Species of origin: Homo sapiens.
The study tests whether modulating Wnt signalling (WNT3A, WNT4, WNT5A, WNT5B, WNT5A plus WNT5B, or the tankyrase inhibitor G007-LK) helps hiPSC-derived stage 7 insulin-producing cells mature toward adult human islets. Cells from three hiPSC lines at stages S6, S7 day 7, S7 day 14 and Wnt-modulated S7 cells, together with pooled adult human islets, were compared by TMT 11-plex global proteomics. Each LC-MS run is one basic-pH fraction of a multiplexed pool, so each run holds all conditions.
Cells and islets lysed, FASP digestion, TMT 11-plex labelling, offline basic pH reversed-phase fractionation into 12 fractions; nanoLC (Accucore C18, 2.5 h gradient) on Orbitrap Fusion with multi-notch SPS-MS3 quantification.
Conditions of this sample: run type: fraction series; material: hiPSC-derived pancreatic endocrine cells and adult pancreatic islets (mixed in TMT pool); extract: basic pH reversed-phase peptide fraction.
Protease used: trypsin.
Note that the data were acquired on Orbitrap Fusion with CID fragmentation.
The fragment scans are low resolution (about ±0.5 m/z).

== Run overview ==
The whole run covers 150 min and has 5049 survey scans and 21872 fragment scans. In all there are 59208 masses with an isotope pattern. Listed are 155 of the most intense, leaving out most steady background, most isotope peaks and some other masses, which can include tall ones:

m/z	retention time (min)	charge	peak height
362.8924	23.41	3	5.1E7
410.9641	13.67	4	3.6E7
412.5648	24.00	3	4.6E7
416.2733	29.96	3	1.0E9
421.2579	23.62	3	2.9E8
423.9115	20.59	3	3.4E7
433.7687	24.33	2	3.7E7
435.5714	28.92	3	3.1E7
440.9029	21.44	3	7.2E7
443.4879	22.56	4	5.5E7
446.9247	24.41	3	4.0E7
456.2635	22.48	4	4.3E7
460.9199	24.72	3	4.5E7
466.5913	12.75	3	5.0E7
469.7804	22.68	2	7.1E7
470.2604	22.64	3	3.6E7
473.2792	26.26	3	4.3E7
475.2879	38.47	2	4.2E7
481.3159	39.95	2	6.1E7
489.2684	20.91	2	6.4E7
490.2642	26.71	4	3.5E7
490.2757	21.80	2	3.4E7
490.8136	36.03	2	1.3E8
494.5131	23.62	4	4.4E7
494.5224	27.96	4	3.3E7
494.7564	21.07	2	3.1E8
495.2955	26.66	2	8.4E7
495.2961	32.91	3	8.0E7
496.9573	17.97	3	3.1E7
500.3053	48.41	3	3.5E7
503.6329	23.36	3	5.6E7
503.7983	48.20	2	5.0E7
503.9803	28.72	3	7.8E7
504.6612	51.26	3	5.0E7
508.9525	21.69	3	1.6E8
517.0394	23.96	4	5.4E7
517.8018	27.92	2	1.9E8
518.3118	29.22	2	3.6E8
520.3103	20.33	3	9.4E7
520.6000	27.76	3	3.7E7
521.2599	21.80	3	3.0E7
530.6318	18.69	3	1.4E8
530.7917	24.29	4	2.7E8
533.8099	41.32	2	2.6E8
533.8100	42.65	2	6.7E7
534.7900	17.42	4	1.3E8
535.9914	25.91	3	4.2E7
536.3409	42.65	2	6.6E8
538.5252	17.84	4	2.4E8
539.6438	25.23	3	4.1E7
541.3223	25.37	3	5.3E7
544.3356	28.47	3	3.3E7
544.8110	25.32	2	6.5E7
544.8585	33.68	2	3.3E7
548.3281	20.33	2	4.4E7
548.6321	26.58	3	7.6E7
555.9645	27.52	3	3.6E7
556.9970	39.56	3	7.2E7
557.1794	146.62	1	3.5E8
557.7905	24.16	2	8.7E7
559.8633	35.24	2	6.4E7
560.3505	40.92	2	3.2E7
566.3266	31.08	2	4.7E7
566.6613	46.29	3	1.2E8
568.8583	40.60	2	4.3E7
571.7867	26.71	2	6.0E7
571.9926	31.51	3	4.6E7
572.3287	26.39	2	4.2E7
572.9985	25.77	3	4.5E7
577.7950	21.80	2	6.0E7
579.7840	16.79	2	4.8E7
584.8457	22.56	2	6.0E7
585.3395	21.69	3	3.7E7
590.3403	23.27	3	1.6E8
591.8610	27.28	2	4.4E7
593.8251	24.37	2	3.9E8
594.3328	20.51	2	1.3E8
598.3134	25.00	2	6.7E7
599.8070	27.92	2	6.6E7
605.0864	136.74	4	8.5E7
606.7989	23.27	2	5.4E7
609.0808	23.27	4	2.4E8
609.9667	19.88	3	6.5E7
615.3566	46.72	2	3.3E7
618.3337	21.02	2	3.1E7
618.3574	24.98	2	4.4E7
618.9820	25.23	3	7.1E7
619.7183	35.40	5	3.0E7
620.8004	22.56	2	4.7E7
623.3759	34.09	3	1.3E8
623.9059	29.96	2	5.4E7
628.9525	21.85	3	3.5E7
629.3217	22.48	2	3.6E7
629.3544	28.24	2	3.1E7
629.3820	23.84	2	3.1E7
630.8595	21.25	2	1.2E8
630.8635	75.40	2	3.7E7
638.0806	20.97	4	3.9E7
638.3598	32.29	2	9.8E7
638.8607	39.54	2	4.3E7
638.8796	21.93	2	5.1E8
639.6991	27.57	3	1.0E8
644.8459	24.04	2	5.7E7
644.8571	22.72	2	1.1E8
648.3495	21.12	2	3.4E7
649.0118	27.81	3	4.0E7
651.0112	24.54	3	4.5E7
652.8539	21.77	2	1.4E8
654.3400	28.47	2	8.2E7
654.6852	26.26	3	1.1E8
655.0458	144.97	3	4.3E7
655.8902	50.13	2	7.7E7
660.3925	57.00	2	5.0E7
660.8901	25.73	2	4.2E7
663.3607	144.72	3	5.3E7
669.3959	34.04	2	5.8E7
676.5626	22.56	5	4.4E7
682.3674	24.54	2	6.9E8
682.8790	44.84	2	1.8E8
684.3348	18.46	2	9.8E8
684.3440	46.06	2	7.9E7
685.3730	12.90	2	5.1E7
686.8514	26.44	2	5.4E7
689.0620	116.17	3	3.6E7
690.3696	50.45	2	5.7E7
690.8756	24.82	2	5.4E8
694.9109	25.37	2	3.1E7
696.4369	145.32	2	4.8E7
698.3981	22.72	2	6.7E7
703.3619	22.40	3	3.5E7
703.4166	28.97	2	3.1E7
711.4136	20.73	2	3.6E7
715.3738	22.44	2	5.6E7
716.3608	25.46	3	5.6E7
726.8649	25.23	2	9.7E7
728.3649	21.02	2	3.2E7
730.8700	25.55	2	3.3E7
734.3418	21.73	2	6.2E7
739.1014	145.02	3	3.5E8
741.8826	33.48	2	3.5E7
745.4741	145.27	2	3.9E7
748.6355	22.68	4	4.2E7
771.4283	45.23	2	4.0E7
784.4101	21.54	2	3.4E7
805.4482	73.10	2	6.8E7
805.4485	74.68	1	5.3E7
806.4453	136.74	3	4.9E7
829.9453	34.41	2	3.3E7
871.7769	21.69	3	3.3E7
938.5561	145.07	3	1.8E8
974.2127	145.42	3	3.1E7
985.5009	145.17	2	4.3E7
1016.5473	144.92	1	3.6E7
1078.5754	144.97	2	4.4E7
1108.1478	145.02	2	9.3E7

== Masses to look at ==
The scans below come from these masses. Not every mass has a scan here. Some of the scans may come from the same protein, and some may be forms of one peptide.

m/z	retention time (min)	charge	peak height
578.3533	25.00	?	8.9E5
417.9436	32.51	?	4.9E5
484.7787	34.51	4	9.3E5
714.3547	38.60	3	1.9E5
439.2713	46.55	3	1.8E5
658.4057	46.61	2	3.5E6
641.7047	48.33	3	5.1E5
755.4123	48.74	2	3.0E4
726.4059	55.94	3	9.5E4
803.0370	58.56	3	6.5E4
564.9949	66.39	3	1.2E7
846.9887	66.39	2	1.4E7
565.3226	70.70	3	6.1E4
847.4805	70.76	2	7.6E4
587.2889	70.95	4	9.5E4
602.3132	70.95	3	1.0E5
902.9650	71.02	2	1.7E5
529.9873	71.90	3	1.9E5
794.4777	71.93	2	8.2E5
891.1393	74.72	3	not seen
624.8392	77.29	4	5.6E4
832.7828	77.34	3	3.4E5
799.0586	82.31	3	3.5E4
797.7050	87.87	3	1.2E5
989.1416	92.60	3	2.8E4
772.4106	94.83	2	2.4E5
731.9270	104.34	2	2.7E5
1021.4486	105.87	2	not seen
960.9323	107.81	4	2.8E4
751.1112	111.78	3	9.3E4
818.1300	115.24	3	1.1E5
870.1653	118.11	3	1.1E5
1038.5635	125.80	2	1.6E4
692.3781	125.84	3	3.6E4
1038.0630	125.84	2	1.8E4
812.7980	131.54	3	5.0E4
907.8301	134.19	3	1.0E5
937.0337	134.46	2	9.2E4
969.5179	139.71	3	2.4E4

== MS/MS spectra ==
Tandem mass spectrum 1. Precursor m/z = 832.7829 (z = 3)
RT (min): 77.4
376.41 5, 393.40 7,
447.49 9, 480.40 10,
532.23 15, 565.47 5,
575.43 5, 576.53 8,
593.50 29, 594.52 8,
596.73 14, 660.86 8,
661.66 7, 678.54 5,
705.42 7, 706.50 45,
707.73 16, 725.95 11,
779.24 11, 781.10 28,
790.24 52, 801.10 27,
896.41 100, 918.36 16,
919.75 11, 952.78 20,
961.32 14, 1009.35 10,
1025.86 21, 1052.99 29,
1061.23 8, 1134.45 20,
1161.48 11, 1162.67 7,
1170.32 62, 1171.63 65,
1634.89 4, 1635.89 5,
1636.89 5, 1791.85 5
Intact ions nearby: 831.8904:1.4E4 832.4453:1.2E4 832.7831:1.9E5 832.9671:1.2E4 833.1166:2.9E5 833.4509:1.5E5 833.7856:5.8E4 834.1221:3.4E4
Putative IDs:
1. (tmt)-YSLIPDEEEEK(tmt)EEAK(tmt) - almost certain, 99%
From: Zinc finger CCHC domain-containing protein 17 (ZCCHC17, Q9NP64)
Explained peaks: 376.41 is y1 | 393.40 is b1 | 447.49 is y2 | 480.40 is b2 | 532.23 is y5^2 | 575.43 is b3-H2O | 576.53 is y3 | 593.50 is b3 | 594.52 is b3+i | 596.73 is y6^2 | 660.86 is y7^2 | 678.54 is a4 | 705.42 is y4 | 706.50 is b4 | 781.10 is y9-H2O^2 | 790.24 is y9^2 | 896.41 is y11^2 or b11^2 | 952.78 is y12^2 | 961.32 is b12^2 | 1009.35 is y13^2 | 1025.86 is b13^2 | 1052.99 is y14^2 | 1061.23 is b14^2 | 1791.85 is b11

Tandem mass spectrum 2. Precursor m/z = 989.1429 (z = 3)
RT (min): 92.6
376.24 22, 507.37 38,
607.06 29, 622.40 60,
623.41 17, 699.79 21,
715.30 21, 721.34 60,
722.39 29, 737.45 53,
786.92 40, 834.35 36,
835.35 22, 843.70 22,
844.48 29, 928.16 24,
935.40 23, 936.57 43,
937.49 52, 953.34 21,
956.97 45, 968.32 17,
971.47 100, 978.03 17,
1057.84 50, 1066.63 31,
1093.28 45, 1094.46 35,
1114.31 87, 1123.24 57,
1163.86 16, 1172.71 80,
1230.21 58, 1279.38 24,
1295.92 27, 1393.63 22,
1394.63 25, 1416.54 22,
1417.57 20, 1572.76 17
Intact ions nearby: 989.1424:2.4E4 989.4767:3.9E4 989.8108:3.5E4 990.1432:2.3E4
Putative IDs:
1. (tmt)-HTQEN(deam)C(cam)ETWGVNGETGTLVDMK(tmt) - about even, 55%
2. (tmt)-HTQ(deam)ENC(cam)ETWGVNGETGTLVDMK(tmt) - less likely, 15%
3. (tmt)-HTQENC(cam)ETWGVN(deam)GETGTLVDMK(tmt) - less likely, 5%
These differ only in where the modification sits.
From: T-complex protein 1 subunit gamma (CCT3, P49368), if the peptide is right
Explained peaks for the first candidate: 376.24 is y1 | 507.37 is y2 | 622.40 is y3 | 623.41 is y3+i | 699.79 is b9-H2O^2 | 721.34 is y4 | 722.39 is y4+i | 737.45 is b10^2 | 786.92 is b11^2 | 834.35 is y5 | 835.35 is y5+i | 843.70 is b12^2 | 928.16 is b14-H2O^2 or b14-NH3^2 | 935.40 is y6 | 936.57 is b14^2 | 1066.63 is b17^2 | 1093.28 is y8 | 1094.46 is y8+i | 1123.24 is b18^2 | 1163.86 is b19-NH3^2 or b19-H2O^2 | 1172.71 is b19^2 | 1230.21 is b20^2 or b8 | 1279.38 is y10 | 1295.92 is b21^2 | 1393.63 is y11 | 1416.54 is b9 | 1417.57 is b9+i | 1572.76 is b11

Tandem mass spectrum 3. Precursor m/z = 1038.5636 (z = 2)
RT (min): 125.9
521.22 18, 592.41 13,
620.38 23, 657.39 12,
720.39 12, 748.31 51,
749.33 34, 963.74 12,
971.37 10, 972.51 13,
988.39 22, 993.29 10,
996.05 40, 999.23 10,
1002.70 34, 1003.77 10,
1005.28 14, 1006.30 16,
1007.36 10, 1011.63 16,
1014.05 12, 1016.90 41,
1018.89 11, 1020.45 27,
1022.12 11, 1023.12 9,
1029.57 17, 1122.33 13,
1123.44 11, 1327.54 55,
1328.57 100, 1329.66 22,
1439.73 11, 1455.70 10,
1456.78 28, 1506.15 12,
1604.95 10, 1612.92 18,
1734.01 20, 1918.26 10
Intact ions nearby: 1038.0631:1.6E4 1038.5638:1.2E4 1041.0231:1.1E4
Putative IDs:
1. (tmt)-SFGVQ(deam)PC(cam)VSTVLVEPAR - about even, 55%
2. (tmt)-SFGVQPC(cam)VSTVLVEPAR at M+1 - less likely, 15%
The extra dalton could be deamidation or an isotope peak.
From: F-box only protein 30 (FBXO30, Q8TB52), if the peptide is right
Explained peaks for the first candidate: 521.22 is b3 | 592.41 is a4 | 620.38 is b4 | 971.37 is y9 | 988.39 is b7-H2O | 1006.30 is b7 | 1007.36 is b7+i | 1029.57 is prec-H2O^2 | 1327.54 is y12 | 1439.73 is y13-NH3 | 1456.78 is y13 | 1604.95 is b13 | 1612.92 is y15 | 1734.01 is b14

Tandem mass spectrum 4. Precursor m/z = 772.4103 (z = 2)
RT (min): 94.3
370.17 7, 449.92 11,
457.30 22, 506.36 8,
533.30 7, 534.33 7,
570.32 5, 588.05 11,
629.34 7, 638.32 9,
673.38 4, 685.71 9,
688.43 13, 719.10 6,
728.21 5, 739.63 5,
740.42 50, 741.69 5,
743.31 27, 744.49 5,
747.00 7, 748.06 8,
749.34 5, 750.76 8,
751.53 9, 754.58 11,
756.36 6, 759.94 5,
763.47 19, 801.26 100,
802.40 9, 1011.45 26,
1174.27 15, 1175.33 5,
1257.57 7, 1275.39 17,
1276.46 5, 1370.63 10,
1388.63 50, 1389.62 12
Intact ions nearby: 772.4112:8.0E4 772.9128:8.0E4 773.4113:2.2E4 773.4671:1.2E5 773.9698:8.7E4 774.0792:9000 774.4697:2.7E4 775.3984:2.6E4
Putative IDs:
1. (tmt)-C(cam)SGPGLPLYTLH - almost certain, 99%
From: Dipeptidyl peptidase 4 (DPP4, P27487)
Explained peaks: 370.17 is y3 | 457.30 is y8^2 | 533.30 is y4 | 629.34 is y5-NH3 | 688.43 is b5 | 743.31 is y6 | 744.49 is y6+i | 763.47 is prec-H2O^2 | 801.26 is b6 | 802.40 is b6+i | 1011.45 is b8 | 1257.57 is b10-H2O | 1275.39 is b10 | 1276.46 is b10+i | 1370.63 is b11-H2O | 1388.63 is b11 | 1389.62 is b11+i

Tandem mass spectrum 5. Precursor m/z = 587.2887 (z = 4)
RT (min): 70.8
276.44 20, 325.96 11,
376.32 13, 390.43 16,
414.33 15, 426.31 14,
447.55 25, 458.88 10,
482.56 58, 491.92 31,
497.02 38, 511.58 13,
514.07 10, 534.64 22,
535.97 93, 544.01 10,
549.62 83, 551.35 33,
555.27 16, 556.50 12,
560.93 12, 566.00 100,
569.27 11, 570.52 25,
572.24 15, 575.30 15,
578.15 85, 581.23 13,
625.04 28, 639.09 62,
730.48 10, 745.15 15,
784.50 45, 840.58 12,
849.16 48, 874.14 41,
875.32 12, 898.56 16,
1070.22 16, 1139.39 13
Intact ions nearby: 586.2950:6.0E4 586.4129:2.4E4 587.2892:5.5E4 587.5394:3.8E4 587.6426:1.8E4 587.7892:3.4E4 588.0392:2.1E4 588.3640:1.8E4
Putative IDs:
1. (tmt)-LAHVENVFHPVEC(cam)SYC(cam)R - almost certain, 99%
From: Dystrobrevin beta (DTNB, O60941)
Explained peaks: 276.44 is b3^2 | 325.96 is b4^2 | 390.43 is b5^2 | 414.33 is b2 | 426.31 is b9^3 | 447.55 is b6^2 | 458.88 is b10^3 | 491.92 is b11^3 | 497.02 is b7^2 | 534.64 is b12^3 | 535.97 is y8^2 | 551.35 is b3 | 570.52 is b8^2 | 639.09 is b9^2 | 745.15 is y5 | 784.50 is y12^2 | 849.16 is y13^2 | 874.14 is y6 | 875.32 is y6+i | 898.56 is y14^2 | 1070.22 is y8 | 1139.39 is b8

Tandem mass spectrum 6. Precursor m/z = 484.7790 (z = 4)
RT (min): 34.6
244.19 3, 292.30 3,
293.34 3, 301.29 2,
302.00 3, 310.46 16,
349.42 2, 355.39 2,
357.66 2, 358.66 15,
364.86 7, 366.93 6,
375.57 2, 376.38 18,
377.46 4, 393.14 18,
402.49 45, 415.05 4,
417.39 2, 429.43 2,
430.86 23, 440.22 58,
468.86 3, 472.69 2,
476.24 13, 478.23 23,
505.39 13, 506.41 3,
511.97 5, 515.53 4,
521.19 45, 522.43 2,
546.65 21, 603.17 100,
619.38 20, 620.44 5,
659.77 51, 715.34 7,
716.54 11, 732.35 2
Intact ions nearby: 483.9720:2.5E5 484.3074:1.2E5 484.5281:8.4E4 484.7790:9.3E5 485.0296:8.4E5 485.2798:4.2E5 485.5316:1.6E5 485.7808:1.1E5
Putative IDs: unassigned

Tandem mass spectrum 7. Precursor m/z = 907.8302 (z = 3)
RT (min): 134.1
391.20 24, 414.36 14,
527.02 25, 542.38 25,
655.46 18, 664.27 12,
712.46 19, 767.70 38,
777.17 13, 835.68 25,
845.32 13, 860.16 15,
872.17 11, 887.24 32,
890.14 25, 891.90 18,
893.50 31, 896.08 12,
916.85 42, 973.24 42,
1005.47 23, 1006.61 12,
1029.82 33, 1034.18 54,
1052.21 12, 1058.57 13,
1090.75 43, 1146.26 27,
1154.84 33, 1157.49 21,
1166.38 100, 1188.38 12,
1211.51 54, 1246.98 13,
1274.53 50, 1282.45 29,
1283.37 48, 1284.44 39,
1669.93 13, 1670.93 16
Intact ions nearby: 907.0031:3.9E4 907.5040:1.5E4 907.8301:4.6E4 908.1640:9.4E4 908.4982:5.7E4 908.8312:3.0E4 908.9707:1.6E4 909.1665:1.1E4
Putative IDs:
1. (tmt)-ALQLGPSRPPTGEALNLLGTDSER - almost certain, 99%
From: ATP-binding cassette sub-family C member 10 (ABCC10, Q5T3U5)
Explained peaks: 391.20 is y3 | 414.36 is b2 | 527.02 is b8^2 | 542.38 is b3 | 655.46 is b4 | 664.27 is y6 | 712.46 is b5 | 767.70 is b13^2 | 835.68 is y16^2 | 916.85 is b16^2 | 973.24 is b17^2 | 1005.47 is y19^2 | 1029.82 is b18^2 | 1034.18 is y20^2 | 1058.57 is b19^2 | 1090.75 is y21^2 | 1154.84 is y22^2 | 1157.49 is b21-H2O^2 or b21-NH3^2 | 1166.38 is b21^2 | 1211.51 is y23^2 | 1274.53 is b23^2 | 1669.93 is y16 | 1670.93 is y16+i

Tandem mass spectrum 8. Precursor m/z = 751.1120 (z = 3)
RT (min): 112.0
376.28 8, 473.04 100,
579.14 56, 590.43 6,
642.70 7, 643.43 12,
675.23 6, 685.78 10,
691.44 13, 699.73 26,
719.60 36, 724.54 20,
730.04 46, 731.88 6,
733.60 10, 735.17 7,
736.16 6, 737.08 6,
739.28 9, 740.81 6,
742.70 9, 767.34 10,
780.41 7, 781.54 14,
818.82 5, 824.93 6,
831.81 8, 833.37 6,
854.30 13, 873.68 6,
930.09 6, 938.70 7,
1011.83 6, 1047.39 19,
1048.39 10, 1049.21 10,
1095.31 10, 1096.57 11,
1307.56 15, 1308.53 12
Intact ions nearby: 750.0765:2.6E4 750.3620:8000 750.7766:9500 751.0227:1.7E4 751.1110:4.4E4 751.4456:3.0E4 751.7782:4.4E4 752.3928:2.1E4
Putative IDs:
1. (tmt)-ELK(tmt)DPDQLYTTLK(tmt) - almost certain, 99%
From: Histone acetyltransferase KAT2A (KAT2A, Q92830)
Explained peaks: 376.28 is y1 | 473.04 is b4^2 | 579.14 is b6^2 | 590.43 is y3 | 642.70 is b7^2 | 691.44 is y4 | 699.73 is b8^2 | 831.81 is b10^2 | 854.30 is y5 | 1095.31 is y7 | 1307.56 is y9 | 1308.53 is y9+i

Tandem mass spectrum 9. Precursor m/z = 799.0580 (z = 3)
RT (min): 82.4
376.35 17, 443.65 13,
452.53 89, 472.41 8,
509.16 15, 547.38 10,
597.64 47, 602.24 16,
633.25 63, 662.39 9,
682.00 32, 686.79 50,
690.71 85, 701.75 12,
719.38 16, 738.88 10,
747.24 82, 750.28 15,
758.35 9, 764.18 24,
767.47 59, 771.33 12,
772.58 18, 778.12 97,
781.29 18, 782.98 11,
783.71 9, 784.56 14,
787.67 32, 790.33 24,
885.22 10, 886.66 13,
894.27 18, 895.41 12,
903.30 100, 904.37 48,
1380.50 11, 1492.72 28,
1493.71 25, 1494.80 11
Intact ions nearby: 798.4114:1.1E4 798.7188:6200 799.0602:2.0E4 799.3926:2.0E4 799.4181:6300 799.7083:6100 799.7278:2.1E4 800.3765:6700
Putative IDs:
1. (tmt)-EIC(cam)DFGNQADLPSGN(deam)GNK(tmt) - highly likely, 95%
From: Granule associated Rac and RHOG effector protein 1 (GARRE1, O15063)
Explained peaks: 376.35 is y1 | 452.53 is y7^2 | 472.41 is b2 or y2-H2O | 547.38 is y3 | 602.24 is y10^2 | 633.25 is b9^2 | 662.39 is y4 | 690.71 is b10^2 | 719.38 is y5 | 747.24 is b4 or b11^2 | 894.27 is b5 | 895.41 is b5+i | 903.30 is y7 | 904.37 is y7+i | 1492.72 is b11 | 1493.71 is b11+i

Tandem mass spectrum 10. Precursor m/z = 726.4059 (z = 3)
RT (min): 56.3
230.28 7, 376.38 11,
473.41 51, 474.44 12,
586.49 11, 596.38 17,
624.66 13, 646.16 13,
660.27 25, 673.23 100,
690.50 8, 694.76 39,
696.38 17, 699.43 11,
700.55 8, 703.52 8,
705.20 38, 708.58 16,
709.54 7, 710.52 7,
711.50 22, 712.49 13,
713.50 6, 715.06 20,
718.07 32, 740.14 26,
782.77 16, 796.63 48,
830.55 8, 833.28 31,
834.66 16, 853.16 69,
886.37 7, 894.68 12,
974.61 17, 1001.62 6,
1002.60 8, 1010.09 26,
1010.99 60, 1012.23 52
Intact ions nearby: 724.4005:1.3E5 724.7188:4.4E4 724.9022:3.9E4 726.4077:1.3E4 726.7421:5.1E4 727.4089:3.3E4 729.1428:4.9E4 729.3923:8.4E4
Putative IDs:
1. (tmt)-C(cam)QAEDK(tmt)GAC(cam)LLPK(tmt) - almost certain, 99%
From: Albumin (ALB, P02769, Bos taurus), a common contaminant
Explained peaks: 376.38 is y1 | 473.41 is y2 | 474.44 is y2+i | 586.49 is y3 | 624.66 is b7^2 | 660.27 is b8^2 | 673.23 is y8^2 | 699.43 is y4 | 718.07 is b4 | 740.14 is b9^2 | 796.63 is b10^2 | 830.55 is y11^2 | 833.28 is b5 | 853.16 is b11^2 | 894.68 is y12^2

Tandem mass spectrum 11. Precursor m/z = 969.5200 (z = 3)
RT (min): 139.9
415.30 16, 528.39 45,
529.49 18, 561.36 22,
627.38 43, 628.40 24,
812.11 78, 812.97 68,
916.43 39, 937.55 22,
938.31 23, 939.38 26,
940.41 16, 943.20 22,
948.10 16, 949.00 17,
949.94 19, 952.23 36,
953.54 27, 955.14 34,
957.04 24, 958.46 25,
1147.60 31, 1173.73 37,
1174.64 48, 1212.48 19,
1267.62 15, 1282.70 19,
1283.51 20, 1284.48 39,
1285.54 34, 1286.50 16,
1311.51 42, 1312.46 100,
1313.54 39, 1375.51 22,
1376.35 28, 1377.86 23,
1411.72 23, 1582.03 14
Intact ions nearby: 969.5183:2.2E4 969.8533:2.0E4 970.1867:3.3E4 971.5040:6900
Putative IDs:
1. (tmt)-LAAEAGNVTRPPTDLSFNFDANK(tmt) - highly likely, 90%
From: Dystrobrevin beta (DTNB, O60941)
Explained peaks: 561.36 is y3 | 812.11 is b14^2 | 937.55 is y6 | 1173.73 is b20^2 | 1212.48 is b10 | 1267.62 is y9-NH3 | 1282.70 is y22^2 | 1284.48 is y9 | 1285.54 is y9+i

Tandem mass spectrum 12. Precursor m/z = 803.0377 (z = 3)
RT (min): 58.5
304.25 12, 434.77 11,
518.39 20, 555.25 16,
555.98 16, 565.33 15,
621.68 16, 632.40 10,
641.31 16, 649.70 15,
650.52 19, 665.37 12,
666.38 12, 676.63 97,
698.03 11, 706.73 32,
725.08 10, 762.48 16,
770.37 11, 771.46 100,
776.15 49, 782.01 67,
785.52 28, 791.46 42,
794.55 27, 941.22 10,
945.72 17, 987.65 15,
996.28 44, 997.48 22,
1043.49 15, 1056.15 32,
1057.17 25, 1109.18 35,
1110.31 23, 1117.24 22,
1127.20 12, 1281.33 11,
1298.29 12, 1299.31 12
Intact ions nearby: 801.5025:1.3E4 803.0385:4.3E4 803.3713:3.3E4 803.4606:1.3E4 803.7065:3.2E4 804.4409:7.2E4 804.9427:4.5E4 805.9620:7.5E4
Putative IDs:
1. (tmt)-STFTDSQLGNADM(ox)EM(ox)TLER - almost certain, 99%
From: Plakophilin-2 (PKP2, Q99959)
Explained peaks: 434.77 is b6^2 | 555.25 is y9-H2O^2 or b8^2 | 565.33 is b3 | 621.68 is y10^2 | 649.70 is y11^2 | 665.37 is y5 | 666.38 is b4 | 676.63 is b11^2 | 706.73 is y12^2 | 770.37 is y13^2 | 776.15 is y6-H2O | 941.22 is y7 | 945.72 is b15^2 | 996.28 is b7 | 997.48 is b7+i | 1043.49 is b17-H2O^2 | 1056.15 is y8 | 1057.17 is y8+i | 1109.18 is b8 | 1110.31 is b8+i | 1117.24 is b18^2 | 1127.20 is y9 | 1281.33 is y11-NH3 | 1298.29 is y11

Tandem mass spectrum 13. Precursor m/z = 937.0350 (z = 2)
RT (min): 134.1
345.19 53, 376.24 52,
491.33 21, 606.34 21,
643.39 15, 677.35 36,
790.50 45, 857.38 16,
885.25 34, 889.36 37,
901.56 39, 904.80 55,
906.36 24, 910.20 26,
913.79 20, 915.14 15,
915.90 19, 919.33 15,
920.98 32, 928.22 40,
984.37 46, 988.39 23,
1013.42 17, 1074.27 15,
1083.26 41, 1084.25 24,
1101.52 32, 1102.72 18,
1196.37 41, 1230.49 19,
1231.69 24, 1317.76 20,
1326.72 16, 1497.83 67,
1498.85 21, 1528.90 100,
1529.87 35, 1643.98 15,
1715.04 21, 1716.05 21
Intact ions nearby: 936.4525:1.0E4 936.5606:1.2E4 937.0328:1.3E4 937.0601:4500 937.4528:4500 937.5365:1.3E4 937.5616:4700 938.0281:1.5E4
Putative IDs:
1. (tmt)-N(deam)NALNQVVLWDK(tmt) - more likely than not, 80%
2. (tmt)-NN(deam)ALNQVVLWDK(tmt) - less likely, 15%
These differ only in where the modification sits.
From: Signal peptidase complex subunit 3 (SPCS3, P61009)
Explained peaks for the first candidate: 345.19 is b1 | 376.24 is y1 | 491.33 is y2 | 643.39 is b4 | 677.35 is y3 | 790.50 is y4 | 857.38 is a6 | 885.25 is b6 | 889.36 is y5 | 928.22 is prec-H2O^2 | 984.37 is b7 | 988.39 is y6 | 1083.26 is b8 | 1084.25 is b8+i | 1196.37 is b9 | 1230.49 is y8 | 1326.72 is y9-NH3 | 1497.83 is b11 | 1498.85 is b11+i | 1528.90 is y11 | 1529.87 is y11+i

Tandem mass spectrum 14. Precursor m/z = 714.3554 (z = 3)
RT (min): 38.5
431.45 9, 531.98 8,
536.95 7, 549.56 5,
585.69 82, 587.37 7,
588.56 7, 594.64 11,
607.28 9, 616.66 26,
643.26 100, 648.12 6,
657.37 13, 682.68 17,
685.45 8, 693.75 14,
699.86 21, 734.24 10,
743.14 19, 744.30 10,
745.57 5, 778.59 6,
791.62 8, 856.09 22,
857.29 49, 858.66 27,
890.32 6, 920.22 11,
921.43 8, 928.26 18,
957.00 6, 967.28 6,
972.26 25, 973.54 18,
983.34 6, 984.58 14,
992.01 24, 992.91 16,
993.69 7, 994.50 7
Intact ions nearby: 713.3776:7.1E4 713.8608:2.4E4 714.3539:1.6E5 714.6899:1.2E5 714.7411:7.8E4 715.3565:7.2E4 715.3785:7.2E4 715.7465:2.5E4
Putative IDs:
1. (tmt)-AYTGREFDDLSPEQQR - almost certain, 99%
From: Sarcoplasmic/endoplasmic reticulum calcium ATPase 3 (ATP2A3, Q93084)
Explained peaks: 585.69 is b8^2 | 643.26 is b9^2 | 657.37 is y5 | 682.68 is y11^2 | 743.14 is b11^2 | 778.59 is b5 | 791.62 is b12^2 | 856.09 is b13^2 | 857.29 is y7 | 890.32 is b6-NH3 | 920.22 is b14^2 | 972.26 is y8

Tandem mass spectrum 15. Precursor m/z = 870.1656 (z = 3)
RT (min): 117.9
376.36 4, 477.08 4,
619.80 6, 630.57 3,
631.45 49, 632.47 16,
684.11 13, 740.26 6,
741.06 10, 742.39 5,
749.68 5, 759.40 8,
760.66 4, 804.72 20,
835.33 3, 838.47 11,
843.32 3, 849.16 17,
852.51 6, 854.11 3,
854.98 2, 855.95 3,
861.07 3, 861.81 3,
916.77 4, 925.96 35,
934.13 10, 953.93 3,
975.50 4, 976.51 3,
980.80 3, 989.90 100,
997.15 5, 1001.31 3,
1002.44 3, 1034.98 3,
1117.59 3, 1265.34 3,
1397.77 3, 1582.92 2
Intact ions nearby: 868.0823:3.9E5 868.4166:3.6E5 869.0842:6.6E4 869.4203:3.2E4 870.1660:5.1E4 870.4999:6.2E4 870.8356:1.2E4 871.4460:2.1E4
Putative IDs:
1. (tmt)-K(tmt)YSDTIAELQELQPSAK(tmt) - almost certain, 99%
From: Citron Rho-interacting kinase (CIT, O14578)
Explained peaks: 376.36 is y1 | 631.45 is y4 | 632.47 is y4+i | 684.11 is b8^2 | 742.39 is y5-NH3 | 759.40 is y5 | 804.72 is b10^2 | 925.96 is b12^2 | 989.90 is b13^2

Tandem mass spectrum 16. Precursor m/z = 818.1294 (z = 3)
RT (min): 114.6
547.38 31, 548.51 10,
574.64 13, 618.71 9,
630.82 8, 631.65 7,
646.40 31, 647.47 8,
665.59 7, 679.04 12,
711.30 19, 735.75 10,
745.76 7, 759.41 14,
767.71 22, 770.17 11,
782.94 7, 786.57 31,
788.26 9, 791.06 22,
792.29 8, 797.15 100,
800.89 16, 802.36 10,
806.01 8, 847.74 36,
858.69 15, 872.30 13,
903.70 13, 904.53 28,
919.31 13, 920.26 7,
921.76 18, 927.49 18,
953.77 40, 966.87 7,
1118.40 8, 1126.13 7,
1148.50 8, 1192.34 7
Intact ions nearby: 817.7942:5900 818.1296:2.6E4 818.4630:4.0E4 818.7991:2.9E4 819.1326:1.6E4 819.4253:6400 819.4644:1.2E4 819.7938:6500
Putative IDs:
1. (tmt)-K(tmt)M(ox)LGNEIC(cam)LC(cam)IVGNK(tmt) - almost certain, 99%
From: Ras-related protein Rab-21 (RAB21, Q9UL25)
Explained peaks: 547.38 is y3 | 548.51 is y3+i | 574.64 is b6^2 | 630.82 is b7^2 | 646.40 is y4 | 647.47 is y4+i | 711.30 is b8^2 | 759.41 is y5 | 767.71 is b9^2 | 847.74 is b10^2 | 904.53 is b4 | 919.31 is y6 | 920.26 is y6+i | 953.77 is b12^2

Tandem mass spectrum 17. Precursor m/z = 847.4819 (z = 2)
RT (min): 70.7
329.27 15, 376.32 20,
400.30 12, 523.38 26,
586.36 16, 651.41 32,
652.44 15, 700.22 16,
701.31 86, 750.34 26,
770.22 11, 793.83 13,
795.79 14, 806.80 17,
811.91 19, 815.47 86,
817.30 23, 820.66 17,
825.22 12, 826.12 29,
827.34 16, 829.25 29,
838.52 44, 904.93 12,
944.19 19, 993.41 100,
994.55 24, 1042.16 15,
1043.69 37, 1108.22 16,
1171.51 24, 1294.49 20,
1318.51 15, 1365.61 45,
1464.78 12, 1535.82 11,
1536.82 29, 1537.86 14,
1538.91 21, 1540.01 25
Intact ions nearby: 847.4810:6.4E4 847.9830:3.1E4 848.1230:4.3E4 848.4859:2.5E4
Putative IDs:
1. (tmt)-VAGQ(deam)DGSVVQFK(tmt) - highly likely, 95%
From: Small ubiquitin-related modifier 3 (SUMO3, P55854) (or a close relative)
Explained peaks: 329.27 is b1 | 376.32 is y1 | 400.30 is b2 | 523.38 is y2 | 586.36 is b4 | 651.41 is y3 | 652.44 is y3+i | 701.31 is b5 | 750.34 is y4 | 838.52 is prec-H2O^2 | 944.19 is b8 | 993.41 is y7 | 994.55 is y7+i | 1043.69 is b9 | 1171.51 is b10 | 1294.49 is y10 | 1318.51 is b11 | 1365.61 is y11

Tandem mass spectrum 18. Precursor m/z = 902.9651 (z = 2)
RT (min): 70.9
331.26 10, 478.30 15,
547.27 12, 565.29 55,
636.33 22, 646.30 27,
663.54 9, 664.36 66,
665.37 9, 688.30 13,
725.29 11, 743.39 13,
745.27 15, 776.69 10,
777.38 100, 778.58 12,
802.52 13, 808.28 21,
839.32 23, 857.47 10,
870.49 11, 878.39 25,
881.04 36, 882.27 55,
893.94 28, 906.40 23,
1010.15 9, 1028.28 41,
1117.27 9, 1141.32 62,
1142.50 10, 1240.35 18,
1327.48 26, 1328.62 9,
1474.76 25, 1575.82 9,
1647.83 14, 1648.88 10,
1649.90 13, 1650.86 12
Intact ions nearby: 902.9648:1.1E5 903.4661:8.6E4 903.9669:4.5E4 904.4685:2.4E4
Putative IDs:
1. (tmt)-TFSVLEPGGPGGC(cam)AAR - almost certain, 99%
From: N-acetylglucosamine-1-phosphodiester alpha-N-acetylglucosaminidase (NAGPA, Q9UK23)
Explained peaks: 331.26 is b1 | 478.30 is b2 | 547.27 is b3-H2O | 565.29 is b3 | 636.33 is a4 | 646.30 is b4-H2O | 664.36 is b4 | 665.37 is b4+i | 688.30 is y7 | 745.27 is y8 | 777.38 is b5 | 778.58 is b5+i | 802.52 is y9 | 878.39 is a6 | 882.27 is y10-NH3 | 893.94 is prec-H2O^2 | 906.40 is b6 | 1028.28 is y11 | 1141.32 is y12 | 1142.50 is y12+i | 1240.35 is y13 | 1327.48 is y14 | 1474.76 is y15

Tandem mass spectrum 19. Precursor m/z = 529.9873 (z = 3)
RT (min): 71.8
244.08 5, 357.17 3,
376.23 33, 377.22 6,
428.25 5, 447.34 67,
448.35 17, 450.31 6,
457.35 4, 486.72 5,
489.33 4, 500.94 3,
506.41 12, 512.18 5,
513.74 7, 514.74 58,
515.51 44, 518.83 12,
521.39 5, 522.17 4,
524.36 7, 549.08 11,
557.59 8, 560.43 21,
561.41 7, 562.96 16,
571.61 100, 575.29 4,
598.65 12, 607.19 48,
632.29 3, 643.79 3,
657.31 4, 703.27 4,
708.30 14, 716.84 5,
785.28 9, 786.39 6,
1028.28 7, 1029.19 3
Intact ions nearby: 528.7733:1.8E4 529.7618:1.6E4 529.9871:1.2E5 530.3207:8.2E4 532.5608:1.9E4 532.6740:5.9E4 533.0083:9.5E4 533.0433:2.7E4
Putative IDs:
1. (tmt)-NLSLQNEIAK(tmt) - almost certain, 99%
From: Plakophilin-2 (PKP2, Q99959)
Explained peaks: 376.23 is y1 | 377.22 is y1+i | 447.34 is y2 | 448.35 is y2+i | 450.31 is b6^2 | 457.35 is b2 | 514.74 is b7^2 | 557.59 is y8-H2O^2 or y8-NH3^2 | 560.43 is y3 | 561.41 is y3+i | 571.61 is b8^2 | 607.19 is b9^2 | 657.31 is b4 | 785.28 is b5 | 786.39 is b5+i

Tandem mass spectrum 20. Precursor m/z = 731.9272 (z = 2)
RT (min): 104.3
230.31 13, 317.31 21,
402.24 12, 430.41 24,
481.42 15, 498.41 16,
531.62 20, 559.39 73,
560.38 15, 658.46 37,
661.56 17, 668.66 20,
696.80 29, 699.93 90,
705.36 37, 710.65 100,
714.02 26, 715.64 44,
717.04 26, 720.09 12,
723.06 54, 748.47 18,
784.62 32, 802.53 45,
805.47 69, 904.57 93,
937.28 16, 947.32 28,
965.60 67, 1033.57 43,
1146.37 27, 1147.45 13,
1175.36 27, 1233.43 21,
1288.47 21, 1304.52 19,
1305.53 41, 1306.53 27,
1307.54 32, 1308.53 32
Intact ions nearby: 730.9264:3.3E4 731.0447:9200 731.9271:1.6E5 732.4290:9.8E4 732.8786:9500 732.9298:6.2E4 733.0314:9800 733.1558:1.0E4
Putative IDs:
1. (tmt)-SLEVGSYPILR - almost certain, 99%
From: DDB1- and CUL4-associated factor 10 (DCAF10, Q5QP82)
Explained peaks: 317.31 is b1 | 402.24 is a2 | 430.41 is b2 | 481.42 is y4-NH3 | 498.41 is y4 | 559.39 is b3 | 560.38 is b3+i | 658.46 is b4 | 661.56 is y5 | 723.06 is prec-H2O^2 | 748.47 is y6 | 802.53 is b6 | 805.47 is y7 | 904.57 is y8 | 965.60 is b7 | 1033.57 is y9

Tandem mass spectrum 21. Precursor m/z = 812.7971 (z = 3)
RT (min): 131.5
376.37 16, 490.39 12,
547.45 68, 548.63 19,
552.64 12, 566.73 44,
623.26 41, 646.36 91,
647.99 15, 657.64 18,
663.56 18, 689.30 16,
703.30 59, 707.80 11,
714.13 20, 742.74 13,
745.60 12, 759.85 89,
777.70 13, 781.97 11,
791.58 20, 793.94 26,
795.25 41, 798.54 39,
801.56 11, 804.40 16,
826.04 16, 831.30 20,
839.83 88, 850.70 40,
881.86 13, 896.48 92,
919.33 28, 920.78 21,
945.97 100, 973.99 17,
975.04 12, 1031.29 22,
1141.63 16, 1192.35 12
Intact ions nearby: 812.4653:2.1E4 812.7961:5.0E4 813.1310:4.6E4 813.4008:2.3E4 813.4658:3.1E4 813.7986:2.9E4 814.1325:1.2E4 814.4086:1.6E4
Compared with scan 16, this peptide measures about 16.00 Da lighter. Shared peaks include scan 16's y3, y4 and y6. Shifted by that mass, divided by the ion's charge: scan 16's b6^2 to 566.73, b7^2 to 623.26, b8^2 to 703.30, b9^2 to 759.85, b10^2 to 839.83.
Putative IDs:
1. (tmt)-K(tmt)MLGNEIC(cam)LC(cam)IVGNK(tmt) - almost certain, 99%
From: Ras-related protein Rab-21 (RAB21, Q9UL25)
Explained peaks: 376.37 is y1 | 490.39 is y2 | 547.45 is y3 | 548.63 is y3+i | 566.73 is b6^2 | 623.26 is b7^2 | 646.36 is y4 | 703.30 is b8^2 | 759.85 is b9^2 | 839.83 is b10^2 | 896.48 is b11^2 | 919.33 is y6 | 945.97 is b12^2 | 973.99 is b13^2 | 1031.29 is b14^2

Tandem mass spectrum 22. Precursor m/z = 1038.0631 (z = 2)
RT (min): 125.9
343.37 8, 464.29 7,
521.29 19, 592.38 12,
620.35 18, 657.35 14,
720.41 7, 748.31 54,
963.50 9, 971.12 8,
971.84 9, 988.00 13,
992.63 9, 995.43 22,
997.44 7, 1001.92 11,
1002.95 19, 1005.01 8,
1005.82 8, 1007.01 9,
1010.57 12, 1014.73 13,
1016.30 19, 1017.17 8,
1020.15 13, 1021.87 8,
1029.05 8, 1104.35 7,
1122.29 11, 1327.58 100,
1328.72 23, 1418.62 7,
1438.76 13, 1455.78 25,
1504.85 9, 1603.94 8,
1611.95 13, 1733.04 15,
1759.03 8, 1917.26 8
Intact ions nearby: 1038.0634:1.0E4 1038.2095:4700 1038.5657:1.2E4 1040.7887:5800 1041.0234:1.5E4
Putative IDs:
1. (tmt)-SFGVQPC(cam)VSTVLVEPAR - almost certain, 99%
From: F-box only protein 30 (FBXO30, Q8TB52)
Explained peaks: 343.37 is y3 | 464.29 is b2 | 521.29 is b3 | 592.38 is a4 | 620.35 is b4 | 720.41 is a5 | 748.31 is b5 | 971.84 is y9 | 1005.82 is b7 | 1029.05 is prec-H2O^2 | 1104.35 is b8 | 1327.58 is y12 | 1328.72 is y12+i | 1438.76 is y13-NH3 | 1455.78 is y13 | 1504.85 is b12 | 1603.94 is b13 | 1611.95 is y15 | 1733.04 is b14 | 1759.03 is y16

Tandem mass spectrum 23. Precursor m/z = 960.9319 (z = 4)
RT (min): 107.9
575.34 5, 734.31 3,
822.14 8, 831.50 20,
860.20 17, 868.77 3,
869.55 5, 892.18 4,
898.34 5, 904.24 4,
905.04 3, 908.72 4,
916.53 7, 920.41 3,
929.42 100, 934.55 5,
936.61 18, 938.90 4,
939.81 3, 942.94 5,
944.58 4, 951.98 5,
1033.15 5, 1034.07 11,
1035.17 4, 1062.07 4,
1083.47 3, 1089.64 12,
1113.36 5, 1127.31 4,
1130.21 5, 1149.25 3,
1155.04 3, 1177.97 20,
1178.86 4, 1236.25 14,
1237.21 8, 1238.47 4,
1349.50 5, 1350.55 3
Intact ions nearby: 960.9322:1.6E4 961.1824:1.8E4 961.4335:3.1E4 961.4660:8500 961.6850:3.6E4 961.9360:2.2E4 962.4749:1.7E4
Putative IDs:
1. (tmt)-GWTC(cam)PSPDSTREDLAYC(cam)EHLSDSQEDITWR - almost certain, 99%
From: Bromodomain adjacent to zinc finger domain protein 2A (BAZ2A, Q9UIF9)
Explained peaks: 734.31 is b4 | 831.50 is b19^3 or b5 | 860.20 is b13^2 | 929.42 is y7-H2O | 936.61 is b22^3 or y23-H2O^3 | 951.98 is b15^2 | 1062.07 is y17^2 | 1089.64 is b26^3 or y27^3 | 1130.21 is b8 | 1149.25 is y9 | 1177.97 is b18^2 | 1236.25 is y10 | 1237.21 is y10+i | 1349.50 is y11 | 1350.55 is y11+i

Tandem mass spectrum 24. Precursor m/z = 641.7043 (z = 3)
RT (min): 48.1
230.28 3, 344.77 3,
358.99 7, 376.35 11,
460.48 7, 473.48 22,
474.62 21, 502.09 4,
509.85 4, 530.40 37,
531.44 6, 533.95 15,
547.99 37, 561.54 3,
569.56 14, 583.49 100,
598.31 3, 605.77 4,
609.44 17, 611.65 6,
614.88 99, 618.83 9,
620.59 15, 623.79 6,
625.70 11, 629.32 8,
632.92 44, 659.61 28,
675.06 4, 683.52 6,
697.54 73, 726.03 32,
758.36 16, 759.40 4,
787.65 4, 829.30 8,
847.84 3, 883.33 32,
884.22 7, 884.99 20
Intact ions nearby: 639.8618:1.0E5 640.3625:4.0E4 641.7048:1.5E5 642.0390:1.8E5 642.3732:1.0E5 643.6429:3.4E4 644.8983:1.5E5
Putative IDs:
1. (tmt)-K(tmt)EAC(cam)FAVEGPK(tmt) - almost certain, 99%
From: Albumin (ALB, P02769, Bos taurus), a common contaminant
Explained peaks: 358.99 is b2^2 | 376.35 is y1 | 473.48 is y2 | 530.40 is y3 | 531.44 is y3+i | 547.99 is b5^2 | 583.49 is b6^2 | 632.92 is b7^2 | 659.61 is y4 | 697.54 is b8^2 | 726.03 is b9^2 | 758.36 is y5 | 759.40 is y5+i | 787.65 is b3

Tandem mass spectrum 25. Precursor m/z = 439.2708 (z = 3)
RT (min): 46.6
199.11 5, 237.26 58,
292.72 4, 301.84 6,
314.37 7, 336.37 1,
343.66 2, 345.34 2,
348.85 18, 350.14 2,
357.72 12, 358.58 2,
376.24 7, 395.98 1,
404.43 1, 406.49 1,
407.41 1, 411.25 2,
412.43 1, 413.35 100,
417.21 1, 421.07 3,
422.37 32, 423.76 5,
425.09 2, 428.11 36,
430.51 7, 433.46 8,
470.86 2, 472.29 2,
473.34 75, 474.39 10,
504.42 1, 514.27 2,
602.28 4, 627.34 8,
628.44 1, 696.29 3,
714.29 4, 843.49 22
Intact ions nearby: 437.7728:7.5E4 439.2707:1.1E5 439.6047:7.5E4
Putative IDs:
1. (tmt)-GINLSEPK(tmt) - almost certain, 99%
From: Pancreatic lipase-related protein 2 (PNLIPRP2, P54317)
Explained peaks: 237.26 is y2^2 | 301.84 is y3^2 | 314.37 is b4^2 | 345.34 is y4^2 | 348.85 is b5-H2O^2 | 357.72 is b5^2 | 376.24 is y1 | 413.35 is b6-H2O^2 | 422.37 is b6^2 | 433.46 is prec-H2O^3 | 473.34 is y2 | 474.39 is y2+i | 602.28 is y3 | 627.34 is b4 | 628.44 is b4+i | 696.29 is b5-H2O | 714.29 is b5 | 843.49 is b6

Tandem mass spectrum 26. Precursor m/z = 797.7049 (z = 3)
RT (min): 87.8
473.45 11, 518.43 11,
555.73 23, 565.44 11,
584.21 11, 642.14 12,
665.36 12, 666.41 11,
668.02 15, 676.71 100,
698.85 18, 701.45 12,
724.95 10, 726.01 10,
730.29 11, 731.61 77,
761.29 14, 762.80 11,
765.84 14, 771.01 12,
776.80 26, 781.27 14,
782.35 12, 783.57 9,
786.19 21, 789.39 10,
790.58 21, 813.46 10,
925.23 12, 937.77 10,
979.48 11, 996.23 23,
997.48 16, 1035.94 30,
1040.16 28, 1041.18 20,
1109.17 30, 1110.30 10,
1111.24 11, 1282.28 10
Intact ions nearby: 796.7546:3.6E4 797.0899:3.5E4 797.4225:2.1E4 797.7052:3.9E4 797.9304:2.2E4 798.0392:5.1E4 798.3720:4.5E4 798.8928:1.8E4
Compared with scan 12, this peptide measures about 16.00 Da lighter. The peaks in common include scan 12's b7, b11^2 and y5. Shifted by that mass, divided by the ion's charge: scan 12's b15^2 to 937.77, y7 to 925.23, y8 to 1040.16, y9 to 1111.24, y11 to 1282.28.
Putative IDs:
1. (tmt)-STFTDSQLGNADMEM(ox)TLER - more likely than not, 80%
2. (tmt)-STFTDSQLGNADM(ox)EMTLER - less likely, 15%
These differ only in where the modification sits.
From: Plakophilin-2 (PKP2, Q99959)
Explained peaks for the first candidate: 642.14 is y11^2 | 665.36 is y5 | 676.71 is b11^2 | 781.27 is b5 | 925.23 is y7 | 937.77 is b15^2 | 996.23 is b7 | 1035.94 is b17-H2O^2 or b17-NH3^2 | 1040.16 is y8 | 1041.18 is y8+i | 1109.17 is b18^2 or b8 | 1111.24 is y9 | 1282.28 is y11

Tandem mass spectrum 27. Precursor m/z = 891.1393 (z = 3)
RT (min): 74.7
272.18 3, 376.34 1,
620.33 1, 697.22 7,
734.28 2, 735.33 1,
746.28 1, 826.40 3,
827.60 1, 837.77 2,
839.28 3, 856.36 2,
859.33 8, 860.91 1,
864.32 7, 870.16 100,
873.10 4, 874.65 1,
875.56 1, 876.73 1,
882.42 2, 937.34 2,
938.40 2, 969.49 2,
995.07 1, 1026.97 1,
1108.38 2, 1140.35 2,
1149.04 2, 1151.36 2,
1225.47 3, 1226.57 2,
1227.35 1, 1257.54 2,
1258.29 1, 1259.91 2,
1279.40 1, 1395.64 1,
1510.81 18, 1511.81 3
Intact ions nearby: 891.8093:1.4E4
Putative IDs:
1. (tmt)-YNINPVSM(ox)DIC(cam)K(tmt)QEEK(tmt) - highly likely, 90%
From: Alpha-aminoadipic semialdehyde synthase, mitochondrial (AASS, Q9UDR5)
Explained peaks: none

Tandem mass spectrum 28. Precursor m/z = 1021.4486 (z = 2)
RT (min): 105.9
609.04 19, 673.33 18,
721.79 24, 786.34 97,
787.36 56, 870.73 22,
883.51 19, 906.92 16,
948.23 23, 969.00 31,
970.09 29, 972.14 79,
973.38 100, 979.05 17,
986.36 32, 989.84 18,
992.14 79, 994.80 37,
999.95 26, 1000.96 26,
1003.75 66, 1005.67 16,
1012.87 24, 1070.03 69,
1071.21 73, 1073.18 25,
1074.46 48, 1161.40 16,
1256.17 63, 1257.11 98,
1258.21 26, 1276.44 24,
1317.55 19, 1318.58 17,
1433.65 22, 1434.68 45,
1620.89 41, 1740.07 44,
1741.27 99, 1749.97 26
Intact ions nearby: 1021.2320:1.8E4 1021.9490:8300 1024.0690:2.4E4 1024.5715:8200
Putative IDs:
1. (tmt)-DNLTLWTSDSAGEEC(cam)D - about even, 45%
From: 14-3-3 protein theta (YWHAQ, P27348), if the peptide is right
Explained peaks: 609.04 is y5 | 673.33 is b4 | 786.34 is b5 | 787.36 is b5+i | 969.00 is y9 | 972.14 is b6 | 1070.03 is y10 | 1073.18 is b7 | 1256.17 is y11 | 1433.65 is b11

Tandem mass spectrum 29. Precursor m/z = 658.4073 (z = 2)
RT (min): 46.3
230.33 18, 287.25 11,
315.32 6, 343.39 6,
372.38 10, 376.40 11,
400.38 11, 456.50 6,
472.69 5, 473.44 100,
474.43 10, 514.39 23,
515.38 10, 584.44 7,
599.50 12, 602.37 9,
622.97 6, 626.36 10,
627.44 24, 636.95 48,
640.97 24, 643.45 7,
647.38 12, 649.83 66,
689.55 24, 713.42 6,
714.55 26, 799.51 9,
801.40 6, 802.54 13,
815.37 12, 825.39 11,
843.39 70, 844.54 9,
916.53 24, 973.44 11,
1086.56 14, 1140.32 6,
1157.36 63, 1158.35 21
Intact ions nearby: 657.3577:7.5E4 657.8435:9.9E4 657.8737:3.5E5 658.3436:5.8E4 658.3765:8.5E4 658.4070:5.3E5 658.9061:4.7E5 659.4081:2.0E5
Same neutral mass as scan 25, at another charge and at about the same time. The peaks in common include scan 25's b4, b5, b6, y1, y2 and y3.
Putative IDs:
1. (tmt)-GINLSEPK(tmt) - highly likely, 90%
From: Pancreatic lipase-related protein 2 (PNLIPRP2, P54317)
Explained peaks: 287.25 is b1 | 372.38 is a2 | 376.40 is y1 | 400.38 is b2 | 456.50 is y2-NH3 | 473.44 is y2 | 474.43 is y2+i | 514.39 is b3 | 515.38 is b3+i | 584.44 is y3-H2O | 599.50 is a4 | 602.37 is y3 | 627.44 is b4 | 649.83 is prec-H2O^2 | 689.55 is y4 | 714.55 is b5 | 802.54 is y5 | 843.39 is b6 | 844.54 is b6+i | 916.53 is y6

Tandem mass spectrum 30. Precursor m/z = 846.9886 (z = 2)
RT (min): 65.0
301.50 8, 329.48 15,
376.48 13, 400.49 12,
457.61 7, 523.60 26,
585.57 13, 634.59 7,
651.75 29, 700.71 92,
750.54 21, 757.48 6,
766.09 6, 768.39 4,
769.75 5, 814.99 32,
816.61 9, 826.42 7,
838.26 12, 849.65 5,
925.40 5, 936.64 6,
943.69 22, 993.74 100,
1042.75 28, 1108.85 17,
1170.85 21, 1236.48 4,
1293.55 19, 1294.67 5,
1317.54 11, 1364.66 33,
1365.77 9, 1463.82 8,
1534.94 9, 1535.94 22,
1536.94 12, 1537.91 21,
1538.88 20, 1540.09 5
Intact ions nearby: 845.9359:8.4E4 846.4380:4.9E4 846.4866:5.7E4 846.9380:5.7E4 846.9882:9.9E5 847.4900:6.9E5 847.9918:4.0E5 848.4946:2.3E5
Compared with scan 17, the neutral mass is about 0.99 Da lighter. Shared peaks include that scan's b1, b2, b8, y1, y2, y3, y4 and y7.
Putative IDs:
1. (tmt)-VAGQDGSVVQFK(tmt) - almost certain, 99%
From: Small ubiquitin-related modifier 3 (SUMO3, P55854) (or a close relative)
Explained peaks: 301.50 is a1 | 329.48 is b1 | 376.48 is y1 | 400.49 is b2 | 457.61 is b3 | 523.60 is y2 | 585.57 is b4 | 634.59 is y3-NH3 | 651.75 is y3 | 700.71 is b5 | 750.54 is y4 | 757.48 is b6 | 816.61 is a7 | 838.26 is prec-H2O^2 | 849.65 is y5 | 936.64 is y6 | 943.69 is b8 | 993.74 is y7 | 1042.75 is b9 | 1108.85 is y8 | 1170.85 is b10

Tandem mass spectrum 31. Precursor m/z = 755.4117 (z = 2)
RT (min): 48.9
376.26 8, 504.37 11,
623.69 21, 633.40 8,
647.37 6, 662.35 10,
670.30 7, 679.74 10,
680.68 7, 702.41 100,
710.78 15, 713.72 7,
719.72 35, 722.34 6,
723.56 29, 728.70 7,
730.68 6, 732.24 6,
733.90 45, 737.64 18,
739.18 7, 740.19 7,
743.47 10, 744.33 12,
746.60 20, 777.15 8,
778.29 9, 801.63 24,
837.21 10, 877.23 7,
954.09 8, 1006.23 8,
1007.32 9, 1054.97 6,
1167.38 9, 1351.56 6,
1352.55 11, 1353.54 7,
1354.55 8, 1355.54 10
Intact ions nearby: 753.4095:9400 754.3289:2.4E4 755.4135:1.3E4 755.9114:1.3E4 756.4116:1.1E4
Putative IDs:
1. (tmt)-LC(cam)SGMVEAGK(tmt) - highly likely, 90%
From: Arf-GAP with coiled-coil, ANK repeat and PH domain-containing protein 3 (ACAP3, Q96P50)
Explained peaks: 376.26 is y1 | 504.37 is y3 or y8^2 | 633.40 is y4 | 647.37 is b4 | 732.24 is y5 | 746.60 is prec-H2O^2 | 778.29 is b5 | 877.23 is b6 | 1006.23 is b7 | 1007.32 is y8 | 1167.38 is y9

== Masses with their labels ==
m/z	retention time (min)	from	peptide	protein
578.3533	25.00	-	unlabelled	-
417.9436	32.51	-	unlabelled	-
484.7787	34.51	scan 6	unlabelled	-
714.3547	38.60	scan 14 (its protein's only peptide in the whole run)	(tmt)-AYTGREFDDLSPEQQR	ATP2A3 (rests on one peptide)
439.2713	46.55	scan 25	(tmt)-GINLSEPK(tmt)	PNLIPRP2
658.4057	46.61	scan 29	(tmt)-GINLSEPK(tmt)	PNLIPRP2
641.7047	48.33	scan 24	(tmt)-K(tmt)EAC(cam)FAVEGPK(tmt)	ALB of Bos taurus, a contaminant
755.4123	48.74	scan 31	(tmt)-LC(cam)SGMVEAGK(tmt)	ACAP3
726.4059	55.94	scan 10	(tmt)-C(cam)QAEDK(tmt)GAC(cam)LLPK(tmt)	ALB of Bos taurus, a contaminant
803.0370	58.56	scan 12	(tmt)-STFTDSQLGNADM(ox)EM(ox)TLER	PKP2
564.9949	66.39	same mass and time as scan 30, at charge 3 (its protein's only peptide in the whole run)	(tmt)-VAGQDGSVVQFK(tmt)	SUMO3 (or a close relative) (rests on one peptide)
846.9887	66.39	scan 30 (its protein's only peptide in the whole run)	(tmt)-VAGQDGSVVQFK(tmt)	SUMO3 (or a close relative) (rests on one peptide)
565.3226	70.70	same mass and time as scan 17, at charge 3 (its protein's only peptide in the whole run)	(tmt)-VAGQ(deam)DGSVVQFK(tmt)	SUMO3 (or a close relative) (rests on one peptide)
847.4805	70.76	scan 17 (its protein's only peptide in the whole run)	(tmt)-VAGQ(deam)DGSVVQFK(tmt)	SUMO3 (or a close relative) (rests on one peptide)
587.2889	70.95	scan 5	(tmt)-LAHVENVFHPVEC(cam)SYC(cam)R	DTNB
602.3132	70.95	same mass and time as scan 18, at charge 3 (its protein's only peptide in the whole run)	(tmt)-TFSVLEPGGPGGC(cam)AAR	NAGPA (rests on one peptide)
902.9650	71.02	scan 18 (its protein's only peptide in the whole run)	(tmt)-TFSVLEPGGPGGC(cam)AAR	NAGPA (rests on one peptide)
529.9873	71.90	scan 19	(tmt)-NLSLQNEIAK(tmt)	PKP2
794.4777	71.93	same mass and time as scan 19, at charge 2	(tmt)-NLSLQNEIAK(tmt)	PKP2
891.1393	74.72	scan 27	(tmt)-YNINPVSM(ox)DIC(cam)K(tmt)QEEK(tmt)	AASS
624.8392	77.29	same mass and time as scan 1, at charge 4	(tmt)-YSLIPDEEEEK(tmt)EEAK(tmt)	ZCCHC17
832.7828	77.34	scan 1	(tmt)-YSLIPDEEEEK(tmt)EEAK(tmt)	ZCCHC17
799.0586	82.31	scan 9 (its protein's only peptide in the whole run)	(tmt)-EIC(cam)DFGNQADLPSGN(deam)GNK(tmt)	GARRE1 (rests on one peptide)
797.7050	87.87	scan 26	(tmt)-STFTDSQLGNADMEM(ox)TLER (site uncertain)	PKP2
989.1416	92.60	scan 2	(tmt)-HTQEN(deam)C(cam)ETWGVNGETGTLVDMK(tmt) (uncertain)	CCT3, if the peptide is right
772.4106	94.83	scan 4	(tmt)-C(cam)SGPGLPLYTLH	DPP4
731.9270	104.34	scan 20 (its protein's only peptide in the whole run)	(tmt)-SLEVGSYPILR	DCAF10 (rests on one peptide)
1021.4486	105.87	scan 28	(tmt)-DNLTLWTSDSAGEEC(cam)D (only a guess)	YWHAQ, if the peptide is right
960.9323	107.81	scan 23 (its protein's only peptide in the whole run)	(tmt)-GWTC(cam)PSPDSTREDLAYC(cam)EHLSDSQEDITWR	BAZ2A (rests on one peptide)
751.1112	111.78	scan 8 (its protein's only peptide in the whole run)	(tmt)-ELK(tmt)DPDQLYTTLK(tmt)	KAT2A (rests on one peptide)
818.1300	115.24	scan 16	(tmt)-K(tmt)M(ox)LGNEIC(cam)LC(cam)IVGNK(tmt)	RAB21
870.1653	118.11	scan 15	(tmt)-K(tmt)YSDTIAELQELQPSAK(tmt)	CIT
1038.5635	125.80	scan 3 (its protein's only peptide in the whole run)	(tmt)-SFGVQ(deam)PC(cam)VSTVLVEPAR (uncertain)	FBXO30, if the peptide is right (rests on one peptide)
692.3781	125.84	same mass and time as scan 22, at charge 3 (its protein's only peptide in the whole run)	(tmt)-SFGVQPC(cam)VSTVLVEPAR	FBXO30 (rests on one peptide)
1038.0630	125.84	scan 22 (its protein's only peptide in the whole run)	(tmt)-SFGVQPC(cam)VSTVLVEPAR	FBXO30 (rests on one peptide)
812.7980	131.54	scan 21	(tmt)-K(tmt)MLGNEIC(cam)LC(cam)IVGNK(tmt)	RAB21
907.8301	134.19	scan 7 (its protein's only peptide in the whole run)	(tmt)-ALQLGPSRPPTGEALNLLGTDSER	ABCC10 (rests on one peptide)
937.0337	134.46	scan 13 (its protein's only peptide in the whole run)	(tmt)-N(deam)NALNQVVLWDK(tmt) (site uncertain)	SPCS3 (rests on one peptide)
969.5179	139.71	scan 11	(tmt)-LAAEAGNVTRPPTDLSFNFDANK(tmt)	DTNB

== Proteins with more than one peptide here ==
- Scans 5 and 11: 2 peptides of Dystrobrevin beta (DTNB, O60941). These scans cover residues 231-247 and 412-434 of its 627 residues.
- Scans 10 and 24: 2 peptides of Albumin (ALB, P02769, Bos taurus), a common contaminant. These scans cover residues 192-204 and 587-597 of its 607 residues.
- Scans 12, 19 and 26: 2 peptides of Plakophilin-2 (PKP2, Q99959). These scans cover residues 337-355 and 759-768 of its 881 residues.